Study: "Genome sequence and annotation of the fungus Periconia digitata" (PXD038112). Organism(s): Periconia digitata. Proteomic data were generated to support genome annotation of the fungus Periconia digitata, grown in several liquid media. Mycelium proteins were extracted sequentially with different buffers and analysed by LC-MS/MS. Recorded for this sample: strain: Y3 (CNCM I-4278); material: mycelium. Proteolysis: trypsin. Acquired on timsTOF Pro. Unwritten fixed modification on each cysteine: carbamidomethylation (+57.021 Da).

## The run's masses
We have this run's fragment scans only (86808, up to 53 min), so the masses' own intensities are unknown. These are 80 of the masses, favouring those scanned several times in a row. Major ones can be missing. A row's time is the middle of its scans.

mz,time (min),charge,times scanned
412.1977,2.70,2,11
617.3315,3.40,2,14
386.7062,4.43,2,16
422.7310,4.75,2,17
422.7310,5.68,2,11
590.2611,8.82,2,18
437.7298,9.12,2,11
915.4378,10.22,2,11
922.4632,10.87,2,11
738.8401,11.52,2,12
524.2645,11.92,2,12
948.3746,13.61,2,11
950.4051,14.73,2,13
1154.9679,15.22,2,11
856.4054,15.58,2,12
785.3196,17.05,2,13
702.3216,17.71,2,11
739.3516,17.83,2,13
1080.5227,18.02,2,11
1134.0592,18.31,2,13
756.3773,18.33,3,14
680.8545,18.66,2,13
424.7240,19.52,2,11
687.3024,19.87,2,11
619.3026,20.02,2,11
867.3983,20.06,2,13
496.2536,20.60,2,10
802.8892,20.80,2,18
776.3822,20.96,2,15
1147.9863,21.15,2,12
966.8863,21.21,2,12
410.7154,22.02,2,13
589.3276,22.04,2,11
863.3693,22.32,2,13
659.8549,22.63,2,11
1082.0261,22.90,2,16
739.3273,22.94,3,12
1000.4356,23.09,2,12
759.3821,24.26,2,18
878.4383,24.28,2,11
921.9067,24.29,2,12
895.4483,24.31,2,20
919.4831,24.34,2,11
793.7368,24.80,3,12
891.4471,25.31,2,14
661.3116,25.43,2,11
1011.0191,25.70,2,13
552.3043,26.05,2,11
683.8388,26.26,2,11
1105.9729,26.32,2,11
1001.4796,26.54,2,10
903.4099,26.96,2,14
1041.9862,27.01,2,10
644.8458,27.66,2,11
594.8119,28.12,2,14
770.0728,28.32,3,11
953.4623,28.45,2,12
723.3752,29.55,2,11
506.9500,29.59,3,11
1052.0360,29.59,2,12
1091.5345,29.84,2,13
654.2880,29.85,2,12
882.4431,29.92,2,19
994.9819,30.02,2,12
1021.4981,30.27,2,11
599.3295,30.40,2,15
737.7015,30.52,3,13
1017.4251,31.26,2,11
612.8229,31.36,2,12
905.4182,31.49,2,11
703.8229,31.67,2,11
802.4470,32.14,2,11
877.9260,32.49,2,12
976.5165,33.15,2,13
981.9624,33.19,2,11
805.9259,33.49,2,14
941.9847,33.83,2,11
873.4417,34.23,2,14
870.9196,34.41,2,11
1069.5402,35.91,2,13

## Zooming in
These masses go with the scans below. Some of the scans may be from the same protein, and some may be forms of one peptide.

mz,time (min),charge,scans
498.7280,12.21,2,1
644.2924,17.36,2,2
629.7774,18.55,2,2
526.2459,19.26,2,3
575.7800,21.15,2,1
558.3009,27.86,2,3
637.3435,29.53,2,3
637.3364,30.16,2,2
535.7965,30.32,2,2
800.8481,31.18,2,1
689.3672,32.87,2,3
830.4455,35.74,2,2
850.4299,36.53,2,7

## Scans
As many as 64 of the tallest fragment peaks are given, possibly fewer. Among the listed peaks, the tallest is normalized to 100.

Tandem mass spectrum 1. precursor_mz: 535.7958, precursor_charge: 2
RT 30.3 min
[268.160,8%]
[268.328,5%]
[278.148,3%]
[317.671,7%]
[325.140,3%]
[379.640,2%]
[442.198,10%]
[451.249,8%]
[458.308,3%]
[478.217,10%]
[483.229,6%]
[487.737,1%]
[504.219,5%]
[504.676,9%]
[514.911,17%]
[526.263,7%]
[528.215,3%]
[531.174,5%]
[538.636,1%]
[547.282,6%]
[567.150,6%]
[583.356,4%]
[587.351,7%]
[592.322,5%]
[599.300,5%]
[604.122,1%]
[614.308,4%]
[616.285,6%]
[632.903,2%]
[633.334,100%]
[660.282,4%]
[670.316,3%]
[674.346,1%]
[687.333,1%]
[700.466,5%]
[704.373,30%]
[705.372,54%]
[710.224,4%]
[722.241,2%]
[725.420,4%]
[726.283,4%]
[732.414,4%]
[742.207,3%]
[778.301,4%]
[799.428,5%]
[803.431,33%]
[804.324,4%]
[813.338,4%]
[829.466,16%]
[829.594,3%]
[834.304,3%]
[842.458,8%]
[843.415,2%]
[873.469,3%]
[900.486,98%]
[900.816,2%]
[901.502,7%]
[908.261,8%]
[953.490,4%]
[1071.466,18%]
Proposed peptide: GIPVAPFVDR
Estimated confidence: moderate
Ions assigned: {"633.334": "y5", "704.373": "y6", "803.431": "y7", "900.486": "y8", "687.333": "y6-NH3"}

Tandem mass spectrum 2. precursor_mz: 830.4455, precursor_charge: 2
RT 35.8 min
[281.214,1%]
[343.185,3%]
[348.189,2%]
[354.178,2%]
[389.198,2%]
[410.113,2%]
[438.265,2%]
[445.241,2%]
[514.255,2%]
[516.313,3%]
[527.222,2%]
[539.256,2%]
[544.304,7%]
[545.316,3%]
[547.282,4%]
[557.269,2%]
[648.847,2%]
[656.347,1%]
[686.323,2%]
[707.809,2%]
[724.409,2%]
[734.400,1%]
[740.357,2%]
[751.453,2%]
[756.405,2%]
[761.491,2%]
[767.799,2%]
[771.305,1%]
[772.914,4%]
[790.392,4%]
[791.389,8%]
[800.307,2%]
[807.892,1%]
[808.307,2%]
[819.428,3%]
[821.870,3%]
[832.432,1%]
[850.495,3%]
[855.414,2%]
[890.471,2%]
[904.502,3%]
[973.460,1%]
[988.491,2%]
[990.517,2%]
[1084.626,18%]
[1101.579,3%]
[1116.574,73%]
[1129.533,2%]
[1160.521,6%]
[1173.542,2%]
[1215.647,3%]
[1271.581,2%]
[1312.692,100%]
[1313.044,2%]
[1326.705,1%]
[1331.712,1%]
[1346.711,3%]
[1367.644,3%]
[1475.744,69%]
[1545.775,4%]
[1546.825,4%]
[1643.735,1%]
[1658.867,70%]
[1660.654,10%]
Proposed peptide: LAYPVPEAEELLTSK
Estimated confidence: moderate
Ions assigned: {"819.428": "y7", "890.471": "y8", "1116.574": "y10", "1215.647": "y11", "1312.692": "y12", "1475.744": "y13", "1546.825": "y14", "348.189": "b3", "445.241": "b4", "544.304": "b5", "516.313": "a5"}

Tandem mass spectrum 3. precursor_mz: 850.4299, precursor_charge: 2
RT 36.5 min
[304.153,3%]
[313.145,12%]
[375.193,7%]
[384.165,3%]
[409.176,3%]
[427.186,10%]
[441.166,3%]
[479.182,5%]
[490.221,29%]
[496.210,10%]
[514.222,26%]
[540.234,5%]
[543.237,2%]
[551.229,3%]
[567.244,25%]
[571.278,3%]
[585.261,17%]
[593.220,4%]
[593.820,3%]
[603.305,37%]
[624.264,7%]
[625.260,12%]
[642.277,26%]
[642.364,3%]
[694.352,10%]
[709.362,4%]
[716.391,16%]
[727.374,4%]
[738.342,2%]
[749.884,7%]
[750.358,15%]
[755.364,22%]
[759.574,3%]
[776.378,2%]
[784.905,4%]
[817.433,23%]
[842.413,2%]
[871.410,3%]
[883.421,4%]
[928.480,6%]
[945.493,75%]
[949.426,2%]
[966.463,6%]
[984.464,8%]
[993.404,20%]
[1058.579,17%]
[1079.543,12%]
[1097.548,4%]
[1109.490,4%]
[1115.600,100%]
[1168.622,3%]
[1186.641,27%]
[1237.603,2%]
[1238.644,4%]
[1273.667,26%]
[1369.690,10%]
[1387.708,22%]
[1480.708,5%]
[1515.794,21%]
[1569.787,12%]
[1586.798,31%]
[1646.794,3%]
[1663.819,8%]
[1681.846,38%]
Proposed peptide: (ac)-AAQNSAGIQTLLDAER
Estimated confidence: very strong
Ions assigned: {"375.193": "y3", "490.221": "y4", "603.305": "y5", "716.391": "y6", "817.433": "y7", "945.493": "y8", "1058.579": "y9", "1115.600": "y10", "1186.641": "y11", "593.820": "y11 2+", "1273.667": "y12", "1387.708": "y13", "694.352": "y13 2+", "1586.798": "y15", "313.145": "b3", "427.186": "b4", "514.222": "b5", "585.261": "b6", "642.277": "b7", "755.364": "b8", "883.421": "b9", "984.464": "b10", "1097.548": "b11", "928.480": "y8-NH3", "1168.622": "y11-H2O", "1369.690": "y13-H2O", "749.884": "y14-NH3 2+", "1569.787": "y15-NH3", "784.905": "y15-H2O 2+", "409.176": "b4-H2O", "496.210": "b5-H2O", "567.244": "b6-H2O", "624.264": "b7-H2O", "625.260": "b7-NH3", "738.342": "b8-NH3", "966.463": "b10-H2O", "1079.543": "b11-H2O"}

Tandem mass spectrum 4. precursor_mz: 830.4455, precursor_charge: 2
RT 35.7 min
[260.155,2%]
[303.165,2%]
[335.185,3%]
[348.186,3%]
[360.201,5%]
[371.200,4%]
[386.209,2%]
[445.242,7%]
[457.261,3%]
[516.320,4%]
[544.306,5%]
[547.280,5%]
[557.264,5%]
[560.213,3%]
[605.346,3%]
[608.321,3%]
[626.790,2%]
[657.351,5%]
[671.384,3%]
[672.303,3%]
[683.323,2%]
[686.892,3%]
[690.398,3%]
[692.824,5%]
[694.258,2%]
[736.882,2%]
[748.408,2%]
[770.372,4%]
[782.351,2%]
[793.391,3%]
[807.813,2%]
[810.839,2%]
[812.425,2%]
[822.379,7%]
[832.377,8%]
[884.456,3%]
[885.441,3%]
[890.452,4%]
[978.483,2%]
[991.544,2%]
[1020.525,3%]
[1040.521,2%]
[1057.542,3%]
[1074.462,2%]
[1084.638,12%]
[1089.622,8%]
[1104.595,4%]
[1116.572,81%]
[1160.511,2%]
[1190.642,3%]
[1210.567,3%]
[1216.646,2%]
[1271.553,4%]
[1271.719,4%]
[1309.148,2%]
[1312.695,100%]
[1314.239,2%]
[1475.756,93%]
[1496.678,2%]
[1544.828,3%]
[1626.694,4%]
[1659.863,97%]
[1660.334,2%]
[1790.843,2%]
Proposed peptide: LAYPVPEAEELLTSK
Estimated confidence: moderate
Ions assigned: {"335.185": "y3", "690.398": "y6", "1116.572": "y10", "608.321": "y11 2+", "1312.695": "y12", "1475.756": "y13", "348.186": "b3", "445.242": "b4", "544.306": "b5", "1659.863": "parent", "457.261": "int(ELLT)"}

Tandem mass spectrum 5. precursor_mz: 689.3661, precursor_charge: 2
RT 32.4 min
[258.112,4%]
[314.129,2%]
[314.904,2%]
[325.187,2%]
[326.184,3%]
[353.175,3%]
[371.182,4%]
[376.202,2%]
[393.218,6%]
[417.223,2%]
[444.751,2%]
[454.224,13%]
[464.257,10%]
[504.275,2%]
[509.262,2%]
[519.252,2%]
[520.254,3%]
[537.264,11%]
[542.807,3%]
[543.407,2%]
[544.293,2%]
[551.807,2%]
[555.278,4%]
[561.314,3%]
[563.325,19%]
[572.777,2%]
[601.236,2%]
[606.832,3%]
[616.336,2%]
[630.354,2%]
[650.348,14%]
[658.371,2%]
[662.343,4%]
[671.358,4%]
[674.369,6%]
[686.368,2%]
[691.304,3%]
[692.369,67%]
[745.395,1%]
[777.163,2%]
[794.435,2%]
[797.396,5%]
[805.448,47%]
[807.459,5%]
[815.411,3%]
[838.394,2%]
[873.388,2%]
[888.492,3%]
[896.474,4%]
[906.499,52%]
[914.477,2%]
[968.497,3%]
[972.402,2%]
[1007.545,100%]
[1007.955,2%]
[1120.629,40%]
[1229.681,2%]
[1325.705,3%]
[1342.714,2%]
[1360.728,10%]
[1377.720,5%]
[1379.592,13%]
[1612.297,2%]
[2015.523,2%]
Proposed peptide: EQITTLEVAFAR
Estimated confidence: very strong
Ions assigned: {"393.218": "y3", "464.257": "y4", "563.325": "y5", "692.369": "y6", "805.448": "y7", "906.499": "y8", "1007.545": "y9", "504.275": "y9 2+", "1120.629": "y10", "686.368": "b6", "815.411": "b7", "914.477": "b8", "888.492": "y8-H2O", "444.751": "y8-H2O 2+", "551.807": "y10-H2O 2+", "616.336": "y11-NH3 2+", "353.175": "b3-H2O", "454.224": "b4-H2O", "555.278": "b5-H2O", "797.396": "b7-H2O", "896.474": "b8-H2O", "968.497": "b9-NH3", "658.371": "a6", "1377.720": "parent"}

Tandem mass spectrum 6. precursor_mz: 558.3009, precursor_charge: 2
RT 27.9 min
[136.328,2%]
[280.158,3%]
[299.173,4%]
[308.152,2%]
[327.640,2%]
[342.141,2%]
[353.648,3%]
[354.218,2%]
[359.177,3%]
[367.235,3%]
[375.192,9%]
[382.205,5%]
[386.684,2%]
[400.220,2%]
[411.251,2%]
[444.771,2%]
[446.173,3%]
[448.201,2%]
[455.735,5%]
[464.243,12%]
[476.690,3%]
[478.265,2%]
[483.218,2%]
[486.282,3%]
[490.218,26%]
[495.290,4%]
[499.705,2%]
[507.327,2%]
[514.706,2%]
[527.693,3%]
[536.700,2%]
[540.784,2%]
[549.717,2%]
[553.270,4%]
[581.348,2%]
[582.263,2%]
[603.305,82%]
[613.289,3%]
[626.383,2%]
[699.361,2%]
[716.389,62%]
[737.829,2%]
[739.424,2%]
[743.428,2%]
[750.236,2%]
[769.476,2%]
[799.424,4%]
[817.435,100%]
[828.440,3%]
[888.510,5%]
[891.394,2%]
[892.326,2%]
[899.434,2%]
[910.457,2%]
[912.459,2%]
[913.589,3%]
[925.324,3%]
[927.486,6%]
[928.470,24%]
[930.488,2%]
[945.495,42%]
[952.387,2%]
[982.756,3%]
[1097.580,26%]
Compared with scan 3, the neutral mass is about 584.26 Da lighter. The peaks in common include that scan's y3, y4, y5, y6, y7 and y8.
Proposed peptide: GIQTLLDAER
Estimated confidence: very strong
Ions assigned: {"375.192": "y3", "490.218": "y4", "603.305": "y5", "716.389": "y6", "817.435": "y7", "945.495": "y8", "299.173": "b3", "400.220": "b4", "626.383": "b6", "699.361": "y6-NH3", "799.424": "y7-H2O", "927.486": "y8-H2O", "928.470": "y8-NH3", "464.243": "y8-H2O 2+", "382.205": "b4-H2O", "495.290": "b5-H2O"}

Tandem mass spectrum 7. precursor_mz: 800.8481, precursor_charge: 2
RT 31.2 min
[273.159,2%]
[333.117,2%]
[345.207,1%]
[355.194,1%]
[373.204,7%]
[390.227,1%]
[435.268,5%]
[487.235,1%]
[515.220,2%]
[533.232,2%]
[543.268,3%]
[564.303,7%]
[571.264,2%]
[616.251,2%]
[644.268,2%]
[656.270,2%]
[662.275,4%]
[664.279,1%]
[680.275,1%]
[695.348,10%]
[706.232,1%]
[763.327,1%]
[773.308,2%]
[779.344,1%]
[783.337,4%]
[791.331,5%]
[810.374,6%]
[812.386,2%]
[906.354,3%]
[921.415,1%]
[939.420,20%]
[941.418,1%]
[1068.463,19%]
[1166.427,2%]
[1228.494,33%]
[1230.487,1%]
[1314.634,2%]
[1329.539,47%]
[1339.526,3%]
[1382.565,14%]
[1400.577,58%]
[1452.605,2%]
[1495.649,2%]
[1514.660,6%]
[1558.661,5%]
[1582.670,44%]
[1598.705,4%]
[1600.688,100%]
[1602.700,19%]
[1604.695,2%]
Proposed peptide: SLATCEEDMEFLR
Estimated confidence: very strong
Ions assigned: {"435.268": "y3", "564.303": "y4", "695.348": "y5", "810.374": "y6", "939.420": "y7", "1068.463": "y8", "1228.494": "y9", "1329.539": "y10", "1400.577": "y11", "373.204": "b4", "533.232": "b5", "662.275": "b6", "791.331": "b7", "906.354": "b8", "1166.427": "b10", "921.415": "y7-H2O", "656.270": "y10-H2O 2+", "1382.565": "y11-H2O", "1495.649": "y12-H2O", "355.194": "b4-H2O", "515.220": "b5-H2O", "644.268": "b6-H2O", "773.308": "b7-H2O", "763.327": "a7", "1600.688": "parent"}

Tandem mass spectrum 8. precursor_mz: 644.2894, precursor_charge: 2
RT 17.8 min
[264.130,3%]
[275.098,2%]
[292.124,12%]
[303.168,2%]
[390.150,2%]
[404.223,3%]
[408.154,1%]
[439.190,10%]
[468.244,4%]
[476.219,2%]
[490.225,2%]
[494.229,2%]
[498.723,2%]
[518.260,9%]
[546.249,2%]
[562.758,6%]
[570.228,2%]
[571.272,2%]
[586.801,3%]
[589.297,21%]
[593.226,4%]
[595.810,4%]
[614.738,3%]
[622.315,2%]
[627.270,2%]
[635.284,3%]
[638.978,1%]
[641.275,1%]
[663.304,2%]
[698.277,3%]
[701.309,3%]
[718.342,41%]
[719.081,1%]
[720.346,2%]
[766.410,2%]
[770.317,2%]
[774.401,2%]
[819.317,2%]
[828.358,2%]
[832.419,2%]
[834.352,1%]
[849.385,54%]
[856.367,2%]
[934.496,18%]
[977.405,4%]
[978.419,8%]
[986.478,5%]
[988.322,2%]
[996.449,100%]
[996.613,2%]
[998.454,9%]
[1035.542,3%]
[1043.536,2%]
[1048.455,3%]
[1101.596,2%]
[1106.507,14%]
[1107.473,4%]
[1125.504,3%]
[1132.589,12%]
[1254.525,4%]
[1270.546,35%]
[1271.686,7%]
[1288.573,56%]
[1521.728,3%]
Proposed peptide: YQFMEANTQR
Estimated confidence: very strong
Ions assigned: {"404.223": "y3", "518.260": "y4", "589.297": "y5", "718.342": "y6", "849.385": "y7", "996.449": "y8", "498.723": "y8 2+", "562.758": "y9 2+", "292.124": "b2", "439.190": "b3", "570.228": "b4", "770.317": "b6", "701.309": "y6-NH3", "978.419": "y8-H2O", "490.225": "y8-NH3 2+", "1106.507": "y9-H2O", "1107.473": "y9-NH3", "275.098": "b2-NH3", "264.130": "a2", "635.284": "parent-H2O 2+", "408.154": "int(FME)"}

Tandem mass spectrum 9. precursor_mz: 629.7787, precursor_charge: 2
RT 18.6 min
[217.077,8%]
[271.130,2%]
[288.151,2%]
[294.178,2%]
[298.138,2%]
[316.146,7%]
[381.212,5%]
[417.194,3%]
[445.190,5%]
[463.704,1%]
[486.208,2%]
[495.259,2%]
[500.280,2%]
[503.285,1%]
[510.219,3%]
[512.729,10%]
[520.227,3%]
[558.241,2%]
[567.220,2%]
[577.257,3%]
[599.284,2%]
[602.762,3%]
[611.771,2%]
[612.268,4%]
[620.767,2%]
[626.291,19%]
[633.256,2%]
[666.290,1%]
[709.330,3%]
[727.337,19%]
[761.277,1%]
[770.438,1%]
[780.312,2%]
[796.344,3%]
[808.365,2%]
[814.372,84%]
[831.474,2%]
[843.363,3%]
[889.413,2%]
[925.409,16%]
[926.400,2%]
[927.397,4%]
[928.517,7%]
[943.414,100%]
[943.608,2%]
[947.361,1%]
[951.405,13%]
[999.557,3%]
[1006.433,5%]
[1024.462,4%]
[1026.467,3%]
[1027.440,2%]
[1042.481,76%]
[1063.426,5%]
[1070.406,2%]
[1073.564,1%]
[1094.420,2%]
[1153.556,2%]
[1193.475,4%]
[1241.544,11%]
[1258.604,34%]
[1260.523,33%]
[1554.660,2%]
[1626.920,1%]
Proposed peptide: SEVESTMNSFK
Estimated confidence: very strong
Ions assigned: {"294.178": "y2", "381.212": "y3", "495.259": "y4", "626.291": "y5", "727.337": "y6", "814.372": "y7", "943.414": "y8", "1042.481": "y9", "217.077": "b2", "316.146": "b3", "445.190": "b4", "709.330": "y6-H2O", "925.409": "y8-H2O", "926.400": "y8-NH3", "463.704": "y8-NH3 2+", "1024.462": "y9-H2O", "512.729": "y9-H2O 2+", "577.257": "y10-H2O 2+", "298.138": "b3-H2O", "947.361": "b9-H2O", "1094.420": "b10-H2O", "288.151": "a3", "417.194": "a4", "620.767": "parent-H2O 2+"}

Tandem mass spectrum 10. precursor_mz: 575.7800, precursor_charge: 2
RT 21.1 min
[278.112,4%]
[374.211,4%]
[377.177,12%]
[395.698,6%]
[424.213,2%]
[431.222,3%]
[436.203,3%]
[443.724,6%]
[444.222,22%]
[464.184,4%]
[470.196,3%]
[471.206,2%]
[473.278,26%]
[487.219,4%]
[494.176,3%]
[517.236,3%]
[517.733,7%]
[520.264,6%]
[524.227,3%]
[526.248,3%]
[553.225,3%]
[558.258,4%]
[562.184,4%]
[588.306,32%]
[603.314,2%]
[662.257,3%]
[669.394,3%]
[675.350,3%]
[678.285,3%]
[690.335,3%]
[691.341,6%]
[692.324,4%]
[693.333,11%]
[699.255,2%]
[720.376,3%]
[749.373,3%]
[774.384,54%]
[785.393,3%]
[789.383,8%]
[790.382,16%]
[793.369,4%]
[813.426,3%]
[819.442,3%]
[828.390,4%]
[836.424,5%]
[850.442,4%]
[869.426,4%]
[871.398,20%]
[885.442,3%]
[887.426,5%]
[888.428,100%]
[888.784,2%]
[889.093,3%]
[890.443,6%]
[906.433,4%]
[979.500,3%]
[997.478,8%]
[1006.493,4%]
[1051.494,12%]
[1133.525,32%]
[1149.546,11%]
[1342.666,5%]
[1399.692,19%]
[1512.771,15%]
Proposed peptide: VYNWDVAQR
Estimated confidence: very strong
Ions assigned: {"374.211": "y3", "473.278": "y4", "588.306": "y5", "774.384": "y6", "888.428": "y7", "1051.494": "y8", "526.248": "y8 2+", "377.177": "b3", "678.285": "b5", "871.398": "y7-NH3", "436.203": "y7-NH3 2+", "517.236": "y8-H2O 2+", "517.733": "y8-NH3 2+", "278.112": "int(YN)"}

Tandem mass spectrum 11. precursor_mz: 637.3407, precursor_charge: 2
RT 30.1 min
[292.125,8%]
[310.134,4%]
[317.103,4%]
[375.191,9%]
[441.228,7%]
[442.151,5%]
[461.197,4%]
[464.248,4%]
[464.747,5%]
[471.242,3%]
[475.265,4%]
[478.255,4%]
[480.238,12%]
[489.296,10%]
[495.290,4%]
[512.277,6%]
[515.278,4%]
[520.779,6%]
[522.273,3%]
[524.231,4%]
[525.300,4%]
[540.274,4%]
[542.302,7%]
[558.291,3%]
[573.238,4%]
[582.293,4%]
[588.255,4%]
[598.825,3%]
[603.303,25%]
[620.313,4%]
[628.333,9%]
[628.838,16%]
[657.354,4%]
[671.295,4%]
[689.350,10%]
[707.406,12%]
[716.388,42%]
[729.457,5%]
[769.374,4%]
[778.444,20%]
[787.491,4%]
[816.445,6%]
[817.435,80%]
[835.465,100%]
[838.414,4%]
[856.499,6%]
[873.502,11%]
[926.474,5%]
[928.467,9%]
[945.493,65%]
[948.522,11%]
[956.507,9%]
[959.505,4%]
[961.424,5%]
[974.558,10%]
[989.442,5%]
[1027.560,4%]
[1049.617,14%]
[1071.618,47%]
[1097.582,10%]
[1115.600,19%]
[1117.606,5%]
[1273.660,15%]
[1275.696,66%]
Against scan 6, the neutral mass is about 158.08 Da heavier. The peaks in common include scan 6's y3, y5, y6, y7 and y8.
Proposed peptide: SAGIQTLLDAER
Estimated confidence: strong
Ions assigned: {"375.191": "y3", "603.303": "y5", "716.388": "y6", "817.435": "y7", "945.493": "y8", "1115.600": "y10", "928.467": "y8-NH3", "464.248": "y8-H2O 2+", "1097.582": "y10-H2O", "540.274": "b6-H2O", "628.333": "parent-H2O 2+", "1273.660": "parent"}

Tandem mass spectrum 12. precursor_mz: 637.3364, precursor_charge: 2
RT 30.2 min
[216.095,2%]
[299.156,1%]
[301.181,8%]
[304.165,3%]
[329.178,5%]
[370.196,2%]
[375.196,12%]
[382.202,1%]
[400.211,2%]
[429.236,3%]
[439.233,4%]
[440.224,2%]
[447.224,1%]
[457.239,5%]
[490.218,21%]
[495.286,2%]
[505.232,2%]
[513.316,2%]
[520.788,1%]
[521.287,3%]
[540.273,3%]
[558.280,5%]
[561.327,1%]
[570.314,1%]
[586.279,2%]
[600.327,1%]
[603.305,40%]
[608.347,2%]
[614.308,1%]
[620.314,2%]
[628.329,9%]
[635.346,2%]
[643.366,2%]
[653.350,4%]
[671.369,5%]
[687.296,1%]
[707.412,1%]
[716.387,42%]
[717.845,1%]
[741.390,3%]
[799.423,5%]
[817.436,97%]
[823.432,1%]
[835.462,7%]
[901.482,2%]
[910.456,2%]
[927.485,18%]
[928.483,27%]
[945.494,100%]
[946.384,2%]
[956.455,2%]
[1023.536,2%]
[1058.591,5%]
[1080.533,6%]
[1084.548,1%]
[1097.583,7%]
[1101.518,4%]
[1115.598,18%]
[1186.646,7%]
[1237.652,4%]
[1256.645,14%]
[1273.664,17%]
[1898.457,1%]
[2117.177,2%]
Same precursor as scan 11 and at about the same time. The peaks in common include that scan's y3, y5, y6, y7, y8 and y10.
Proposed peptide: SAGIQTLLDAER
Estimated confidence: very strong
Ions assigned: {"304.165": "y2", "375.196": "y3", "490.218": "y4", "603.305": "y5", "716.387": "y6", "817.436": "y7", "945.494": "y8", "1058.591": "y9", "1115.598": "y10", "1186.646": "y11", "216.095": "b3", "329.178": "b4", "457.239": "b5", "558.280": "b6", "671.369": "b7", "586.279": "y5-NH3", "799.423": "y7-H2O", "400.211": "y7-H2O 2+", "927.485": "y8-H2O", "928.483": "y8-NH3", "520.788": "y9-H2O 2+", "521.287": "y9-NH3 2+", "1097.583": "y10-H2O", "439.233": "b5-H2O", "540.273": "b6-H2O", "653.350": "b7-H2O", "628.329": "parent-H2O 2+", "1273.664": "parent"}

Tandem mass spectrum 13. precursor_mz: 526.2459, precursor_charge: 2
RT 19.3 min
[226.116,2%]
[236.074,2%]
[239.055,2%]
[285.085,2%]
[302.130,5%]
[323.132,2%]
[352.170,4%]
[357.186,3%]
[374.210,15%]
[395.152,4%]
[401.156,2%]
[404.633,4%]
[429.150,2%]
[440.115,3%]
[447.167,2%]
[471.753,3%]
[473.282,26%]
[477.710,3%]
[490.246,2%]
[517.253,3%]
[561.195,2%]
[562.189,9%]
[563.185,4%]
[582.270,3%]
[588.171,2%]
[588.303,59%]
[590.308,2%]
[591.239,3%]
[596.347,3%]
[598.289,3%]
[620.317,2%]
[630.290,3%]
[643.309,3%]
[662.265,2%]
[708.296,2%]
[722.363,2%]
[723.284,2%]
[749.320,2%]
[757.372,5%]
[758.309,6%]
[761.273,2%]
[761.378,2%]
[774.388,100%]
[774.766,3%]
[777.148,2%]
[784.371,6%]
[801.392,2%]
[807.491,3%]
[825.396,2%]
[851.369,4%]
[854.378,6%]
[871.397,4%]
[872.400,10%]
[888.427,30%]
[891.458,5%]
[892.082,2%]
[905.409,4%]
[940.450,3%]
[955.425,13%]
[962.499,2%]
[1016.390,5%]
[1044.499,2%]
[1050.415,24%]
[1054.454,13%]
Relative to scan 10, this peptide measures about 99.07 Da lighter. Recurring here: scan 10's y3, y4, y5, y6 and y7.
Proposed peptide: YNWDVAQR
Estimated confidence: very strong
Ions assigned: {"374.210": "y3", "473.282": "y4", "588.303": "y5", "774.388": "y6", "888.427": "y7", "749.320": "b6", "357.186": "y3-NH3", "757.372": "y6-NH3", "871.397": "y7-NH3", "447.167": "b3-NH3", "561.195": "b4-H2O", "562.189": "b4-NH3", "517.253": "parent-H2O 2+"}

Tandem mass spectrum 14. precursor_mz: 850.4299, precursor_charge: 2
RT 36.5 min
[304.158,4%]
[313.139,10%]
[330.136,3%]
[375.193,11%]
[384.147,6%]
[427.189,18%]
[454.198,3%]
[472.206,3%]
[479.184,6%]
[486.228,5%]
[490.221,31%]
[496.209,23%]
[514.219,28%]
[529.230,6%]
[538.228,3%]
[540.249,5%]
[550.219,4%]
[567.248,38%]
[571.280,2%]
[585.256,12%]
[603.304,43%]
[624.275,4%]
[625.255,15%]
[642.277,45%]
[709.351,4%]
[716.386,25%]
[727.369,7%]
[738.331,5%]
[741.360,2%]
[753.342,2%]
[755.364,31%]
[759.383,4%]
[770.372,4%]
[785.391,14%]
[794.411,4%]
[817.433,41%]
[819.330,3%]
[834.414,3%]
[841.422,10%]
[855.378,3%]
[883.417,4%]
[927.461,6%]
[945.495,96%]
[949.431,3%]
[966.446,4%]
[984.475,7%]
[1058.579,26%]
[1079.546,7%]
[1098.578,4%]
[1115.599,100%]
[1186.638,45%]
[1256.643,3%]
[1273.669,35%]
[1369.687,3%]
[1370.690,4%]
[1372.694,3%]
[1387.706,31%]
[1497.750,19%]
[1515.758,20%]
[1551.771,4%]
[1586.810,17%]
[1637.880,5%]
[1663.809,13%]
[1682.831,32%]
Same precursor as scan 3 and at about the same time. Recurring here: that scan's y7, y8, y9, y10, y11, y12, y13 and y15.
Proposed peptide: (ac)-AAQNSAGIQTLLDAER
Estimated confidence: very strong
Ions assigned: {"304.158": "y2", "375.193": "y3", "490.221": "y4", "603.304": "y5", "716.386": "y6", "817.433": "y7", "945.495": "y8", "1058.579": "y9", "1115.599": "y10", "1186.638": "y11", "1273.669": "y12", "1387.706": "y13", "1515.758": "y14", "1586.810": "y15", "427.189": "b4", "514.219": "b5", "585.256": "b6", "642.277": "b7", "755.364": "b8", "883.417": "b9", "984.475": "b10", "472.206": "y4-H2O", "1098.578": "y10-NH3", "1256.643": "y12-NH3", "1369.687": "y13-H2O", "1370.690": "y13-NH3", "1497.750": "y14-H2O", "785.391": "y15-NH3 2+", "496.209": "b5-H2O", "567.248": "b6-H2O", "624.275": "b7-H2O", "625.255": "b7-NH3", "738.331": "b8-NH3", "966.446": "b10-H2O", "1079.546": "b11-H2O", "486.228": "a5", "727.369": "a8", "841.422": "parent-H2O 2+", "330.136": "int(QNS)"}

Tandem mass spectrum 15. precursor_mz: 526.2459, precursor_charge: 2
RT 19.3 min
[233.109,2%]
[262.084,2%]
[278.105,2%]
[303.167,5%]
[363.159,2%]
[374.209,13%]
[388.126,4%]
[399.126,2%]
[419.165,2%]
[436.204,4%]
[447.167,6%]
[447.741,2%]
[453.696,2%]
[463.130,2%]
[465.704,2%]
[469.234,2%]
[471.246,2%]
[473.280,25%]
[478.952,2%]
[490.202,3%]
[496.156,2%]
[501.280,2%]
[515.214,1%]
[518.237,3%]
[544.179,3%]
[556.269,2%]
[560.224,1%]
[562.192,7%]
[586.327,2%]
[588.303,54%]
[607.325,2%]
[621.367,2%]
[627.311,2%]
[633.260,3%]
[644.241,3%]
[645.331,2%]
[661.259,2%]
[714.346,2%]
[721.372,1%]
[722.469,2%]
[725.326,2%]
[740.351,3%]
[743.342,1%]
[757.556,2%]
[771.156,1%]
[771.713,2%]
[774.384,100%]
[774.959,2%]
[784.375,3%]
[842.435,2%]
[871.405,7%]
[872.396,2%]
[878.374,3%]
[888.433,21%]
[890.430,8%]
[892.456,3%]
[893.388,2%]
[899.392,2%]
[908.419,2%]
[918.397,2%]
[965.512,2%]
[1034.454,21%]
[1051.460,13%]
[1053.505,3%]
The same precursor as scan 13 and at about the same time. Shared peaks include that scan's y3, y4, y5, y6 and y7.
Proposed peptide: YNWDVAQR
Estimated confidence: very strong
Ions assigned: {"374.209": "y3", "473.280": "y4", "588.303": "y5", "774.384": "y6", "888.433": "y7", "871.405": "y7-NH3", "447.167": "b3-NH3", "562.192": "b4-NH3", "661.259": "b5-NH3", "436.204": "a3"}

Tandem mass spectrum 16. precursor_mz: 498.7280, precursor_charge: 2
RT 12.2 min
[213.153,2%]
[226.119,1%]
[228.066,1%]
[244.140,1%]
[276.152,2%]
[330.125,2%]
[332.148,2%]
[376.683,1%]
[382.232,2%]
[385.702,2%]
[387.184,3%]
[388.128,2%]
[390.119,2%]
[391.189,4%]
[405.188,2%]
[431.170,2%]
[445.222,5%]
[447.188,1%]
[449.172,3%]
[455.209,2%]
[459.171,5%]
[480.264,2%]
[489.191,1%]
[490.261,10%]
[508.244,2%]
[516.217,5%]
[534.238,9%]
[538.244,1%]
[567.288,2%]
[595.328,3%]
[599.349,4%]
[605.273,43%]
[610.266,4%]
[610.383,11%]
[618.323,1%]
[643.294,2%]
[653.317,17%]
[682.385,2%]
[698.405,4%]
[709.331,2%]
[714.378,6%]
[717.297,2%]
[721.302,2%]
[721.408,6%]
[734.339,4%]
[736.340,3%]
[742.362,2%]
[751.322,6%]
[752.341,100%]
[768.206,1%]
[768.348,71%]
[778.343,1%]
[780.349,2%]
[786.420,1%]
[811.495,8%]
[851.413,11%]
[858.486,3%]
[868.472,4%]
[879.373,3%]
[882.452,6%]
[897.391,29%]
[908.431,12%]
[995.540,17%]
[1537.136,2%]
Proposed peptide: VEDYVTDR
Estimated confidence: very strong
Ions assigned: {"391.189": "y3", "490.261": "y4", "653.317": "y5", "768.348": "y6", "897.391": "y7", "751.322": "y6-NH3", "879.373": "y7-H2O", "489.191": "b4-H2O"}

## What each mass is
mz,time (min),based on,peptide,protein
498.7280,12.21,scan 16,VEDYVTDR,Prefoldin subunit 3 (A0A9W4UMQ9)
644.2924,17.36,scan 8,YQFMEANTQR,Prefoldin subunit 3 (A0A9W4UMQ9)
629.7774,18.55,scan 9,SEVESTMNSFK,Prefoldin subunit 3 (A0A9W4UMQ9)
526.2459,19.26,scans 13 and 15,YNWDVAQR,Prefoldin subunit 3 (A0A9W4UMQ9)
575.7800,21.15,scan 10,VYNWDVAQR,Prefoldin subunit 3 (A0A9W4UMQ9)
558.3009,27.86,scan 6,GIQTLLDAER,V-type proton ATPase subunit G (A0A9W4UNZ6)
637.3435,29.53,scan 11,SAGIQTLLDAER,V-type proton ATPase subunit G (A0A9W4UNZ6)
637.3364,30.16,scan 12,SAGIQTLLDAER,V-type proton ATPase subunit G (A0A9W4UNZ6)
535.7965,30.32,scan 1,GIPVAPFVDR (uncertain),"Prefoldin subunit 3 (A0A9W4UMQ9), if the peptide is right"
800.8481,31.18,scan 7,SLATCEEDMEFLR,Prefoldin subunit 3 (A0A9W4UMQ9)
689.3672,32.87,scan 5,EQITTLEVAFAR,Prefoldin subunit 3 (A0A9W4UMQ9)
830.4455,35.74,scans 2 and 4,LAYPVPEAEELLTSK (uncertain),"Prefoldin subunit 3 (A0A9W4UMQ9), if the peptide is right"
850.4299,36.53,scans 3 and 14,(ac)-AAQNSAGIQTLLDAER,V-type proton ATPase subunit G (A0A9W4UNZ6)

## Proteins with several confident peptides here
- Scans 3, 6, 11, 12 and 14: 3 peptides of V-type proton ATPase subunit G (PDIGIT_LOCUS12619, A0A9W4UNZ6). These scans cover residues 2-17 of its 116 residues.
- Scans 5, 7, 8, 9, 10, 13, 15 and 16: 7 peptides of Prefoldin subunit 3 (PDIGIT_LOCUS11659, A0A9W4UMQ9). These scans cover residues 28-46, 72-81 and 188-221 of its 241 residues. Scans 1, 2 and 4 may belong here too.